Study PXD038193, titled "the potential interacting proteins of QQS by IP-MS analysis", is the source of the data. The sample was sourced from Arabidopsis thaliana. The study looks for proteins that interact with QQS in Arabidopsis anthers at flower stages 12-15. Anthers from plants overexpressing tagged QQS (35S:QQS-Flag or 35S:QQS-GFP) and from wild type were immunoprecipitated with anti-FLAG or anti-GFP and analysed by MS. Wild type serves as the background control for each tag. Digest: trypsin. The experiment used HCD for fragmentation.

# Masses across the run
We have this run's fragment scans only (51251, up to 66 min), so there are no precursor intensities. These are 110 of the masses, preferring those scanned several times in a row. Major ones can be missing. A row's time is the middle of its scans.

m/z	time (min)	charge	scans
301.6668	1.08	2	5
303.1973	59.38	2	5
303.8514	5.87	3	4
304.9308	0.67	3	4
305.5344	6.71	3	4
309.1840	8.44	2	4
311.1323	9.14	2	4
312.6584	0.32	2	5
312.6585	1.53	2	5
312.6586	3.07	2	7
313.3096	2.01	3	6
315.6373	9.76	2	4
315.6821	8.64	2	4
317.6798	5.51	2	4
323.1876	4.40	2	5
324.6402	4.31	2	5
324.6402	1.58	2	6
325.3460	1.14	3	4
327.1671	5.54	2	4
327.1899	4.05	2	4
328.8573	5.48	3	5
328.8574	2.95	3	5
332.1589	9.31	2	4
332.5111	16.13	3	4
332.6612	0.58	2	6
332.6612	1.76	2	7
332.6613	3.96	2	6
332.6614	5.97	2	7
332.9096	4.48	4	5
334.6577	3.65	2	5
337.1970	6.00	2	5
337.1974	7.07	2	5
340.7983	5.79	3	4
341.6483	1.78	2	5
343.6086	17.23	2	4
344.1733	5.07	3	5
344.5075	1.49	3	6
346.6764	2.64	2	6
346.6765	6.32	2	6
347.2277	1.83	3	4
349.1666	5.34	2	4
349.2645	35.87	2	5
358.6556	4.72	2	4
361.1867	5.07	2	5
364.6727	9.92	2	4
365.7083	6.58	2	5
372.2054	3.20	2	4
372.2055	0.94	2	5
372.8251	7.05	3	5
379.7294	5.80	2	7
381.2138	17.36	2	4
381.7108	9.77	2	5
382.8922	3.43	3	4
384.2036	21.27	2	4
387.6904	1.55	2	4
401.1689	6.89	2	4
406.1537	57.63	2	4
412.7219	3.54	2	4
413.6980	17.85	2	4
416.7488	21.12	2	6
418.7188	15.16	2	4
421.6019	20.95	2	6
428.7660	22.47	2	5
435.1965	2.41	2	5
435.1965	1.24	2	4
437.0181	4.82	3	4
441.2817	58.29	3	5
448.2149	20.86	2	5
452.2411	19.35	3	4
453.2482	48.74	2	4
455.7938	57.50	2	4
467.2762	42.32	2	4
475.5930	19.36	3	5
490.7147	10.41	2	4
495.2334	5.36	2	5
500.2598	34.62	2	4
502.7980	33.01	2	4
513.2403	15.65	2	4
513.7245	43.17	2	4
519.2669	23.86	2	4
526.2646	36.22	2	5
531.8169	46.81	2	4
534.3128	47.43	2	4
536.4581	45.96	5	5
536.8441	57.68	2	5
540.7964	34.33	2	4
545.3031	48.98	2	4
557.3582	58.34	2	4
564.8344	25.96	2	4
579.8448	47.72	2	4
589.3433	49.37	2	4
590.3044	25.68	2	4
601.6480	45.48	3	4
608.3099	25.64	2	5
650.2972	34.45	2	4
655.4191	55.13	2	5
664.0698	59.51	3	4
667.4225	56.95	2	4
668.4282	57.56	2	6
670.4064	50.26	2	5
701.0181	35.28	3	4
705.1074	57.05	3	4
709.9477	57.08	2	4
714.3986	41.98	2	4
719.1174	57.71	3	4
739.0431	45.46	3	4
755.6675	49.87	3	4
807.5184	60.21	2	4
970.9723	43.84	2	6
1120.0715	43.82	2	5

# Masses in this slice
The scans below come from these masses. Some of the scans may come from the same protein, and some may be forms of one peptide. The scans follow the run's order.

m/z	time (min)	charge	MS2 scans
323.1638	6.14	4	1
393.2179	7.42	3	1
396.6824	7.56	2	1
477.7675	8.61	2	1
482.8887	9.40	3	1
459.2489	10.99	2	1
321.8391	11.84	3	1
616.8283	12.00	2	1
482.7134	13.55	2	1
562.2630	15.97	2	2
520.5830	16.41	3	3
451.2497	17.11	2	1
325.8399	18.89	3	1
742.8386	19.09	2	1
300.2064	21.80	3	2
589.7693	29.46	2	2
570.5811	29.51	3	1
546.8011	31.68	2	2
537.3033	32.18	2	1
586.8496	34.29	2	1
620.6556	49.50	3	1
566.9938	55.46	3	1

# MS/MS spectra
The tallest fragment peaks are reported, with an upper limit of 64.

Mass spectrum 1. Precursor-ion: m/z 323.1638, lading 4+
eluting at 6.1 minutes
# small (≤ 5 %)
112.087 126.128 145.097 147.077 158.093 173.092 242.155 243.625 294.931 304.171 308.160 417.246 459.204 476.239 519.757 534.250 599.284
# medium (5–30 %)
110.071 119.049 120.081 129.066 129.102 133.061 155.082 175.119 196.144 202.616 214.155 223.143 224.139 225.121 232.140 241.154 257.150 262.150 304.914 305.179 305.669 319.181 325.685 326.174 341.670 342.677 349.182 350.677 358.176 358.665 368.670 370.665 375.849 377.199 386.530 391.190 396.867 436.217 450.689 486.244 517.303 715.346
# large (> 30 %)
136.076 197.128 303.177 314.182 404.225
Match: NRSGATQGTNQR, toss-up
Matched peaks: 112.09 is imm(R-NH3), 158.09 is y1-NH3, 175.12 is y1, 243.63 is b5++, 303.18 is y2, 358.18 is b3, 486.24 is b5, 715.35 is b7

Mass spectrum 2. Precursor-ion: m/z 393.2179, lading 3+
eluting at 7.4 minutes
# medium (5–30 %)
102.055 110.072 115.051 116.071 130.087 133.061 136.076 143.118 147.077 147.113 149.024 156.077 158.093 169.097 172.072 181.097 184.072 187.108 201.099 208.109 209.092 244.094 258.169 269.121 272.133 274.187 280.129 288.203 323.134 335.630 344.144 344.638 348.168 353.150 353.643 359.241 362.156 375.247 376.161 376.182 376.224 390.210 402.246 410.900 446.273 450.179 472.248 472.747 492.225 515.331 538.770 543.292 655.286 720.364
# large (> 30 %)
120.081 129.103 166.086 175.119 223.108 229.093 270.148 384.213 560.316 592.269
Match: not identified

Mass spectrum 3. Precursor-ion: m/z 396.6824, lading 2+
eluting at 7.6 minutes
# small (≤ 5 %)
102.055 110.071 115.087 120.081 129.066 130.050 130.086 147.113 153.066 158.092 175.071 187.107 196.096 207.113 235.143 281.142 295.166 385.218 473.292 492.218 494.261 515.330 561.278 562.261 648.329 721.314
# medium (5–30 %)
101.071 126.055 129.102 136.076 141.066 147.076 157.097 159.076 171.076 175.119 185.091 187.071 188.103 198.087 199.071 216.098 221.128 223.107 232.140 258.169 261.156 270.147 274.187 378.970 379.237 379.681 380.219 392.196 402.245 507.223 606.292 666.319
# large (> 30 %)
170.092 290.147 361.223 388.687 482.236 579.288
Match: ADVDMNK, very likely
Matched peaks: 129.10 is y1-H2O, 130.09 is y1-NH3, 147.11 is y1, 159.08 is a2, 187.07 is b2, 261.16 is y2, 392.20 is y3, 507.22 is y4, 606.29 is y5, 721.31 is y6

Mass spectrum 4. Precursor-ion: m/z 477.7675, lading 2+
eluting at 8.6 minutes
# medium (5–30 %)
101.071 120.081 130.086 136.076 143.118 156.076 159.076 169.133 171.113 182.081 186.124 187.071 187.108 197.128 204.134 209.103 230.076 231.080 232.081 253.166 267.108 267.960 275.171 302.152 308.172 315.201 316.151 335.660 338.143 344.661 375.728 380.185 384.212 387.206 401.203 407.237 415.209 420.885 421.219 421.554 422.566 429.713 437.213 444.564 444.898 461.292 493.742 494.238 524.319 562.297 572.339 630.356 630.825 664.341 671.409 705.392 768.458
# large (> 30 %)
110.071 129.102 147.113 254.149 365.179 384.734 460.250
Match: DAPVEKPAK, near certain
Matched peaks: 129.10 is y1-H2O, 130.09 is y1-NH3, 147.11 is y1, 159.08 is a2, 187.07 is b2, 315.20 is y3, 365.18 is b4-H2O, 375.73 is y7-H2O++, 384.73 is y7++, 572.34 is y5, 671.41 is y6, 768.46 is y7

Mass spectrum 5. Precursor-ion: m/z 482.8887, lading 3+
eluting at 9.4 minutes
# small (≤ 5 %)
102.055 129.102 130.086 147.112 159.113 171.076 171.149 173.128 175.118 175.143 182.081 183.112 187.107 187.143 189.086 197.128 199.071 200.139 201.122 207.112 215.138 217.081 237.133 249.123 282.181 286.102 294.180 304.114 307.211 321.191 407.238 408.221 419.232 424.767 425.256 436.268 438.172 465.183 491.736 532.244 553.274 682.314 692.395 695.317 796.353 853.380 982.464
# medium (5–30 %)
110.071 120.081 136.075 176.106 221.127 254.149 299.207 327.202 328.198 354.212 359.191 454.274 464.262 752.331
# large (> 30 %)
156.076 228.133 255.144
Match: FTSESVNEGHPDK, very likely
Matched peaks: 102.06 is imm(E), 110.07 is imm(H), 120.08 is imm(F), 129.10 is y1-H2O, 130.09 is y1-NH3, 147.11 is y1, 221.13 is a2, 249.12 is b2, 359.19 is y3, 491.74 is y9++, 553.27 is y5, 682.31 is y6, 796.35 is y7, 982.46 is y9

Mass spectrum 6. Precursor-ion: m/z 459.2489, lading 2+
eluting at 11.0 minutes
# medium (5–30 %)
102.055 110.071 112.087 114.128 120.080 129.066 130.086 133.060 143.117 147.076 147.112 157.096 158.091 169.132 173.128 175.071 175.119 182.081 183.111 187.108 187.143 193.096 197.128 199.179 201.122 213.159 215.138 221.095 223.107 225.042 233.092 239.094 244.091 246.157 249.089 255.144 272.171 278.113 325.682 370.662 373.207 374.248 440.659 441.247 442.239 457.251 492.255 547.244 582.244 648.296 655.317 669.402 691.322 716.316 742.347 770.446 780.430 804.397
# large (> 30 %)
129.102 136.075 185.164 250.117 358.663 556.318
Match: M[Oxidation]TIVANPR, near certain
Matched peaks: 112.09 is imm(R-NH3), 158.09 is y1-NH3, 175.12 is y1, 221.10 is a2, 249.09 is b2, 255.14 is y2-NH3, 272.17 is y2, 457.25 is y4, 556.32 is y5, 669.40 is y6, 770.45 is y7

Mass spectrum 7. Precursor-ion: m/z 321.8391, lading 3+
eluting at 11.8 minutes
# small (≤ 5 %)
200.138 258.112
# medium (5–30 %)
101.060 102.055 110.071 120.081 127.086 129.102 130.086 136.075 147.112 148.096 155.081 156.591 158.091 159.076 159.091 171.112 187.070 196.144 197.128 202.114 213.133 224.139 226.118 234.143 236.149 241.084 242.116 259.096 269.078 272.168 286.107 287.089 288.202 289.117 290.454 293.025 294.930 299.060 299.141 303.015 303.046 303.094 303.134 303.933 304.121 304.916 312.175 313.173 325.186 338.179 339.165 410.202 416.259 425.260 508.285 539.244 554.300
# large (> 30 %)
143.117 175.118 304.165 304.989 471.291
Match: [Gln->pyro-Glu]-QLNAEIHR, very likely
Matched peaks: 102.06 is imm(E), 110.07 is imm(H), 156.59 is y2++, 158.09 is y1-NH3, 175.12 is y1, 197.13 is a2, 213.13 is y3++, 304.17 is y5-H2O++, 312.18 is y2, 313.17 is y5++, 339.17 is b3, 410.20 is b4, 425.26 is y3, 539.24 is b5, 554.30 is y4

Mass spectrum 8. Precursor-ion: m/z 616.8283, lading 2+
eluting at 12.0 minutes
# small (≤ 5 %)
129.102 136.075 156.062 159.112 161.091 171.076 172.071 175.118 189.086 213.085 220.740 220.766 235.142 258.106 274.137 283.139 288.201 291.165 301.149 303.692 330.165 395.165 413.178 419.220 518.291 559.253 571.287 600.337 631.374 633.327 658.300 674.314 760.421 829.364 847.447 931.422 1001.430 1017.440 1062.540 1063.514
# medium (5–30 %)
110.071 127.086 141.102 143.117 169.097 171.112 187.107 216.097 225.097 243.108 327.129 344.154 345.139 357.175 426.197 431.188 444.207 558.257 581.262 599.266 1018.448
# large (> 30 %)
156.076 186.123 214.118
Match: VATNSELVQSGK, very likely
Matched peaks: 129.10 is y1-H2O, 143.12 is a2, 171.11 is b2, 186.12 is y2-H2O, 187.11 is y2-NH3, 274.14 is y3-NH3, 291.17 is y3, 419.22 is y4, 518.29 is y5, 631.37 is y6, 760.42 is y7, 847.45 is y8, 1062.54 is y10

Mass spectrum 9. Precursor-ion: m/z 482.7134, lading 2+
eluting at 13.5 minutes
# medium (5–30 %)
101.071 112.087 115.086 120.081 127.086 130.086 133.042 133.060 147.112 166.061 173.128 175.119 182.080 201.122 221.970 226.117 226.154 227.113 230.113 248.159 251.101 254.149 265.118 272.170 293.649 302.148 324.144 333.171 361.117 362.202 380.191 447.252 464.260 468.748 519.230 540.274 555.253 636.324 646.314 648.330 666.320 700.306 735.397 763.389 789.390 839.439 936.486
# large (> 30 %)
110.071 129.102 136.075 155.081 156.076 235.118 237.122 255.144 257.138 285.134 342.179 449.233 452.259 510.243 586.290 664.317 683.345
Match: TYC[Carbamidomethyl]AEIAH, long shot
Matched peaks: 110.07 is imm(H), 133.04 is imm(C(cam)), 136.08 is imm(Y), 156.08 is y1, 226.12 is y4-H2O++, 227.11 is y2, 237.12 is a2, 265.12 is b2, 540.27 is y5, 700.31 is y6

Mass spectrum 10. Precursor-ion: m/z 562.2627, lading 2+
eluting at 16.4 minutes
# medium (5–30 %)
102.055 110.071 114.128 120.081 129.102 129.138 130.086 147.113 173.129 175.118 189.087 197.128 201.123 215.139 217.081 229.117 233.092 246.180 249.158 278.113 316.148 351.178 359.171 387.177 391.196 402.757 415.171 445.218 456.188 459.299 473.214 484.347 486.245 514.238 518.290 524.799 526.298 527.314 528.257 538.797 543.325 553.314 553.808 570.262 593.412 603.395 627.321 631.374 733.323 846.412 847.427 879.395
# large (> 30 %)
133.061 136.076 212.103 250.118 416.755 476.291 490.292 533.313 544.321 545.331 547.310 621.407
Match: NYIYGGHVSN, toss-up
Matched peaks: 110.07 is imm(H), 133.06 is y1, 136.08 is imm(Y), 250.12 is a2, 278.11 is b2, 391.20 is b3, 570.26 is y6, 733.32 is y7, 846.41 is y8

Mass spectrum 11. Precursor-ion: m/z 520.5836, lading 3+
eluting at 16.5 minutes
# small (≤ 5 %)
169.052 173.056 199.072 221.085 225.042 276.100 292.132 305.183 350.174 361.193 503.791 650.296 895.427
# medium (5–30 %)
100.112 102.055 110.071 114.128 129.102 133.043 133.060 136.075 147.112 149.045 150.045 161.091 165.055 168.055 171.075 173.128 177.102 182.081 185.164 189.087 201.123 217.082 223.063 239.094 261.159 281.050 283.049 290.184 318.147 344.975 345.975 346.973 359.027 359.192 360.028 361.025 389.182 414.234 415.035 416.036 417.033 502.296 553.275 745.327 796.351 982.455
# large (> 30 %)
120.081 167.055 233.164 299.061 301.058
Compared with scan 5, the neutral mass is about 113.08 Da heavier. Shared peaks include that scan's y1, y3, y5, y7 and y9.
Match: LFTSESVNEGHPDK, very likely
Matched peaks: 102.06 is imm(E), 110.07 is imm(H), 120.08 is imm(F), 129.10 is y1-H2O, 147.11 is y1, 233.16 is a2, 261.16 is b2, 359.19 is y3, 553.28 is y5, 650.30 is y12++, 796.35 is y7, 895.43 is y8, 982.46 is y9

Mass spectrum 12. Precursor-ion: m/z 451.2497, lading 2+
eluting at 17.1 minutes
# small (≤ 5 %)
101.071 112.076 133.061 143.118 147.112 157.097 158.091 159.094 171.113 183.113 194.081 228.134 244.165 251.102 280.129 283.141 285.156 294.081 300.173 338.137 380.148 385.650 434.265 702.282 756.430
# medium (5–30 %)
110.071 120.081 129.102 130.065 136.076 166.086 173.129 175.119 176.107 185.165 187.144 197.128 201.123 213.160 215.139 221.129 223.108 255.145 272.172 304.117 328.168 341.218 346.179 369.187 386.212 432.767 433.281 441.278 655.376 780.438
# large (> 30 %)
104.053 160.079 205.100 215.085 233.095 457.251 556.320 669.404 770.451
Compared with scan 6, the neutral mass is about 16.00 Da lighter. Recurring here: that scan's y1, y2, y4, y5, y6 and y7. Moved by the same mass: that scan's b2 to 233.10.
Match: MTIVANPR, near certain
Matched peaks: 104.05 is imm(M), 143.12 is internal VA-CO, 158.09 is y1-NH3, 171.11 is internal VA, 175.12 is y1, 185.17 is internal IV-CO, 187.14 is internal TI-CO, 197.13 is internal TI-H2O, 205.10 is a2, 213.16 is internal IV, 215.09 is b2-H2O, 215.14 is internal TI, 233.10 is b2, 255.15 is y2-NH3, 272.17 is y2, 283.14 is internal ANP, 285.16 is internal VAN, 328.17 is b3-H2O, 346.18 is b3, 369.19 is y3-NH3, 386.21 is y3, 457.25 is y4, 556.32 is y5, 669.40 is y6, 770.45 is y7

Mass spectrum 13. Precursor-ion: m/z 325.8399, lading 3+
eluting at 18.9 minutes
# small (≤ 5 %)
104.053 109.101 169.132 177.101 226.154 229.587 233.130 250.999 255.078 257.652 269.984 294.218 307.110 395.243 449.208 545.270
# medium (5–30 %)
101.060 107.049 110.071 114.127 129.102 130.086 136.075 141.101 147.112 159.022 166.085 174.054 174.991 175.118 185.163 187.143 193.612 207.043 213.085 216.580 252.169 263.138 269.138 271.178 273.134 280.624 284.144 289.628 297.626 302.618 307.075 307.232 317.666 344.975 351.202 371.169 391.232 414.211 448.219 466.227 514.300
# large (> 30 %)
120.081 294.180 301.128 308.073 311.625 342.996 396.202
Match: HYLPNGFK, near certain
Matched peaks: 110.07 is imm(H), 120.08 is imm(F), 129.10 is y1-H2O, 130.09 is y1-NH3, 136.08 is imm(Y), 147.11 is y1, 273.13 is a2, 294.18 is y2, 301.13 is b2, 351.20 is y3, 396.20 is b3-H2O, 414.21 is b3, 448.22 is y4-NH3, 545.27 is y5-NH3

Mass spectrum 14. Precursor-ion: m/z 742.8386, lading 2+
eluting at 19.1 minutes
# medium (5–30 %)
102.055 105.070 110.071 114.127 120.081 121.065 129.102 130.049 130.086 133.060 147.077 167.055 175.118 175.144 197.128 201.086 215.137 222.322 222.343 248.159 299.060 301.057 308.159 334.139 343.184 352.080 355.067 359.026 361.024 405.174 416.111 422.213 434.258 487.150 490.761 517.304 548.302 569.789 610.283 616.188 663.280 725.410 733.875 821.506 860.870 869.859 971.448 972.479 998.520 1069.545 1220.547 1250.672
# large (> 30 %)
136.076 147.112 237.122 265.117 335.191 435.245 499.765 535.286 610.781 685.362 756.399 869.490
Match: TYC[Trioxidation]AEIAHNVSTK, very likely
Matched peaks: 102.06 is imm(E), 110.07 is imm(H), 129.10 is y1-H2O, 130.09 is y1-NH3, 136.08 is imm(Y), 147.11 is y1, 201.09 is internal AE, 237.12 is a2, 248.16 is y2, 265.12 is b2, 335.19 is y3, 343.18 is y6++, 352.08 is internal C[Trioxidation]AE, 416.11 is b3, 422.21 is internal AHNV, 434.26 is y4, 435.25 is y8++, 487.15 is b4, 490.76 is y9-H2O++, 499.77 is y9++, 535.29 is y10++, 548.30 is y5, 610.78 is y11++, 616.19 is b5, 685.36 is y6, 756.40 is y7, 869.49 is y8, 998.52 is y9, 1220.55 is y11

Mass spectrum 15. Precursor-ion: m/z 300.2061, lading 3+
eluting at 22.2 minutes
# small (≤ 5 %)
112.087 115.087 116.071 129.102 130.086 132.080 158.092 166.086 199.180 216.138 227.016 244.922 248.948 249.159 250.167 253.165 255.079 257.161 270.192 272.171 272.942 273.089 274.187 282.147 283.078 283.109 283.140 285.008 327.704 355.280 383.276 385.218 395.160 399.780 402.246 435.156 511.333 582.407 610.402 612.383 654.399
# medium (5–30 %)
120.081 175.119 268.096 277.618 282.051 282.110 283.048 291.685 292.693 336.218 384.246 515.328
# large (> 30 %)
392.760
Match: no peptide assigned

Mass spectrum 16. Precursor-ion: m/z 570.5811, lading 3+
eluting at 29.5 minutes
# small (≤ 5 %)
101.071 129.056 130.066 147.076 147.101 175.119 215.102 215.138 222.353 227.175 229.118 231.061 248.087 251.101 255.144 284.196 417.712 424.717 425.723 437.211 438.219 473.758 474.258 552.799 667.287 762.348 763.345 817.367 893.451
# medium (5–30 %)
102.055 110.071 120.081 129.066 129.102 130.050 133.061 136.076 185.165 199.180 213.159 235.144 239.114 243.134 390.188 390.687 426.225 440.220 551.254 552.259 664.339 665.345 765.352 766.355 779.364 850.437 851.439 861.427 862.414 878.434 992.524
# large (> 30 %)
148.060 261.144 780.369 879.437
Match: not identified

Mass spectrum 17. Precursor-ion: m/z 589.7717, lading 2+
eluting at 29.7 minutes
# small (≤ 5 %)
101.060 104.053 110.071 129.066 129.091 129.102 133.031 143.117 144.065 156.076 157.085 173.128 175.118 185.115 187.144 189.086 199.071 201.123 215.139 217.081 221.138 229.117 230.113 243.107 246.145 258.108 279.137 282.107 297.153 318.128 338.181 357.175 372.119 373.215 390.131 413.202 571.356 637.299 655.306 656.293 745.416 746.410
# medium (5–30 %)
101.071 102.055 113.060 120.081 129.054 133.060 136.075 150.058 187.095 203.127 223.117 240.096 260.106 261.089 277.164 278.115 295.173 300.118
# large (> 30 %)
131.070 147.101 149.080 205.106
Match: DTTLNGAVEQM, likely
Matched peaks: 101.07 is imm(Q), 102.06 is imm(E), 104.05 is imm(M), 150.06 is y1, 189.09 is a2, 199.07 is b2-H2O, 217.08 is b2, 260.11 is y2-H2O, 261.09 is y2-NH3, 278.12 is y2, 300.12 is b3-H2O, 318.13 is b3, 390.13 is y3-NH3, 413.20 is b4-H2O, 655.31 is b7-H2O, 656.29 is b7-NH3

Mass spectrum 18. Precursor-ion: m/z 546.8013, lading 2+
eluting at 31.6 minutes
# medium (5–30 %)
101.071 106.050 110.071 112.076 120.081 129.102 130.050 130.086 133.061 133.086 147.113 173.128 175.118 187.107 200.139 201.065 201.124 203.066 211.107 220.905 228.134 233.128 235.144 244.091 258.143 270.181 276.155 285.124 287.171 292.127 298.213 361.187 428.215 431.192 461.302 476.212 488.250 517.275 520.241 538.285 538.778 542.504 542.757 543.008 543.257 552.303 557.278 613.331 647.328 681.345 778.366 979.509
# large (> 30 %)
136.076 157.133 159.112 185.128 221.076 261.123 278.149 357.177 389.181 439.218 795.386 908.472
Match: LAINEIYEK, near certain
Matched peaks: 129.10 is y1-H2O, 130.09 is y1-NH3, 136.08 is imm(Y), 147.11 is y1, 157.13 is a2, 185.13 is b2, 258.14 is y2-H2O, 276.16 is y2, 298.21 is b3, 357.18 is internal INE, 428.22 is internal AINE, 439.22 is y3, 520.24 is internal NEIY, 538.29 is p-NH3++, 552.30 is y4, 681.35 is y5, 778.37 is y6-NH3, 795.39 is y6, 908.47 is y7, 979.51 is y8

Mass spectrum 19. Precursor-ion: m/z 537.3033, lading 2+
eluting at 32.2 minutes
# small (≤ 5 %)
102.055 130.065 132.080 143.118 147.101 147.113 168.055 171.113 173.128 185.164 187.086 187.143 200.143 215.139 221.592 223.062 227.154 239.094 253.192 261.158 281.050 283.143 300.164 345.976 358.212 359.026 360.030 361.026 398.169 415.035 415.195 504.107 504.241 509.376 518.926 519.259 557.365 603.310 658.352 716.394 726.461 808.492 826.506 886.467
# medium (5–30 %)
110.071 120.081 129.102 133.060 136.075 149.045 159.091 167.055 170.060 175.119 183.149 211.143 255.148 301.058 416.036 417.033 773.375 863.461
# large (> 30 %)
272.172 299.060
Match: PLFIVDNQK, likely
Matched peaks: 120.08 is imm(F), 129.10 is y1-H2O, 147.11 is y1, 183.15 is a2, 211.14 is b2, 358.21 is b3, 504.24 is y4, 603.31 is y5, 716.39 is y6, 863.46 is y7

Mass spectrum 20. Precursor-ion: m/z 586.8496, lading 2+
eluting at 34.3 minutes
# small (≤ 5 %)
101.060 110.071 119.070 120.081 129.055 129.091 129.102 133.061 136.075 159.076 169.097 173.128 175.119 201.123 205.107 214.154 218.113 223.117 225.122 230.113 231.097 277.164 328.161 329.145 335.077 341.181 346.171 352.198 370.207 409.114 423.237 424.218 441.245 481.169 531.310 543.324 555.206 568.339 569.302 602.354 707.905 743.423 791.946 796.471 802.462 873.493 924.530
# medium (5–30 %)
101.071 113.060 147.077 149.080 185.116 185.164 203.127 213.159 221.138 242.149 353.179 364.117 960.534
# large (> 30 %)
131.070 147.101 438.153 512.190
Match: IVSASIAGDIVK, likely
Matched peaks: 129.10 is y1-H2O, 185.16 is a2, 213.16 is b2, 531.31 is y5, 602.35 is y6, 802.46 is y8, 873.49 is y9, 960.53 is y10

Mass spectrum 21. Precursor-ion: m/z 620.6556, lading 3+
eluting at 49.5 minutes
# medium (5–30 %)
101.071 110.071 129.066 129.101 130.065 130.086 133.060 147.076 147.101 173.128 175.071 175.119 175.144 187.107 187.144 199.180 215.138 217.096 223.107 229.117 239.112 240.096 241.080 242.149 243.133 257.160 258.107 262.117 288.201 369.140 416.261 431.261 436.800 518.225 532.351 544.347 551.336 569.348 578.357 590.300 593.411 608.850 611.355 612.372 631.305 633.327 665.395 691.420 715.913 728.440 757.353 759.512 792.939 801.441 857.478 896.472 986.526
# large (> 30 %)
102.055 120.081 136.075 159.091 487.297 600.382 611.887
Match: IQEM[Oxidation]IGSVEEQLAQLR, near certain
Matched peaks: 101.07 is imm(Q), 102.06 is imm(E), 175.12 is y1, 242.15 is b2, 288.20 is y2, 416.26 is y3, 487.30 is y4, 518.23 is b4, 600.38 is y5, 631.31 is b5, 728.44 is y6, 757.35 is b7-H2O, 857.48 is y7, 986.53 is y8

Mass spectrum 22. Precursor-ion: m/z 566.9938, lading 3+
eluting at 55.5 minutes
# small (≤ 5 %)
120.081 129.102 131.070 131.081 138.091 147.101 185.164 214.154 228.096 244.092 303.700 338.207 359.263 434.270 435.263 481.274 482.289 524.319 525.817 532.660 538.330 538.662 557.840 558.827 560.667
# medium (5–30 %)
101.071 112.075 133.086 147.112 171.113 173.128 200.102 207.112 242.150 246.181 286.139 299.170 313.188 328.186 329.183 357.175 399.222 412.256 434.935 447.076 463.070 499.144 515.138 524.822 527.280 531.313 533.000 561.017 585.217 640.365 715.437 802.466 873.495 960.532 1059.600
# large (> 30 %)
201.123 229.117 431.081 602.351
Match: DIVAQIVSASIAGDIVK, near certain
Matched peaks: 101.07 is imm(Q), 129.10 is y1-H2O, 147.11 is y1, 171.11 is internal VA, 200.10 is internal AQ, 201.12 is a2, 214.15 is internal QI-CO, 229.12 is b2, 242.15 is internal QI, 244.09 is internal AGD, 246.18 is y2, 286.14 is internal GDI, 299.17 is internal VAQ, 313.19 is internal AQI, 328.19 is b3, 329.18 is internal SIAG, 357.18 is internal IAGD, 359.26 is y3, 399.22 is b4, 412.26 is internal IVAQ, 527.28 is b5, 531.31 is y5, 602.35 is y6, 640.37 is b6, 715.44 is y7, 802.47 is y8, 873.50 is y9, 960.53 is y10, 1059.60 is y11

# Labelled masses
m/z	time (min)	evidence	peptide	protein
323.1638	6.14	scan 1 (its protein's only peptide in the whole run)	NRSGATQGTNQR (only a guess)	UPL2, if the peptide is right (rests on one peptide)
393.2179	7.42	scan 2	unlabelled	-
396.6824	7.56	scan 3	ADVDMNK	RPS18A
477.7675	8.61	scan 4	DAPVEKPAK	RPL6A
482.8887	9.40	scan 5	FTSESVNEGHPDK	METK3 (or a close relative)
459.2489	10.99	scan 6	M[Oxidation]TIVANPR	RPS18A
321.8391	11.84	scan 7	[Gln->pyro-Glu]-QLNAEIHR	a variant or close relative of RPL5A
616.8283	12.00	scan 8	VATNSELVQSGK	KRT14 of Homo sapiens (or a close relative), a contaminant
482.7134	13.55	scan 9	TYC[Carbamidomethyl]AEIAH (only a guess)	RPL32B (or a close relative), if the peptide is right
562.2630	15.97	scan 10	NYIYGGHVSN (only a guess)	RPL5A (or a close relative), if the peptide is right
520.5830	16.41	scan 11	LFTSESVNEGHPDK	METK3 (or a close relative)
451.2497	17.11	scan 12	MTIVANPR	RPS18A
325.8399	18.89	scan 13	HYLPNGFK	RPL32B (or a close relative)
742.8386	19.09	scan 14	TYC[Trioxidation]AEIAHNVSTK	RPL32A
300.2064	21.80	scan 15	unlabelled	-
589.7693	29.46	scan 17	DTTLNGAVEQM (uncertain)	Urease accessory protein G (A0A7G2EHD2) (or a close relative), if the peptide is right
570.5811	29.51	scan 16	unlabelled	-
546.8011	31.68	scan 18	LAINEIYEK	Urease accessory protein G (A0A7G2EHD2)
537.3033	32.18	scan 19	PLFIVDNQK (uncertain)	NRPB2, if the peptide is right
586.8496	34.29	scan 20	IVSASIAGDIVK (uncertain)	RPL5A (or a close relative), if the peptide is right
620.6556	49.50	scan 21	IQEM[Oxidation]IGSVEEQLAQLR	KRT14 of Homo sapiens (or a close relative), a contaminant
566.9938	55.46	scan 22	DIVAQIVSASIAGDIVK	RPL5A (or a close relative)

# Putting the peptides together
- Scans 3, 6 and 12: 2 peptides of Small ribosomal subunit protein uS13z/uS13y/uS13x (RPS18A, P34788). These scans cover residues 48-54 and 68-75 of its 152 residues.
- Scans 5 and 11: 2 peptides of S-adenosylmethionine synthase 3 (METK3, Q9SJL8). These scans cover residues 5-18 of its 390 residues. Each could also come from a close relative.
- Scans 7 and 22: 2 peptides of Large ribosomal subunit protein uL18z (RPL5A, Q8LBI1) or of its close relatives. Scans 10 and 20 may belong here too.
- Scans 8 and 21: 2 peptides of Keratin, type I cytoskeletal 14 (KRT14, P02533, Homo sapiens), a common contaminant. These scans cover residues 317-328 and 373-388 of its 472 residues.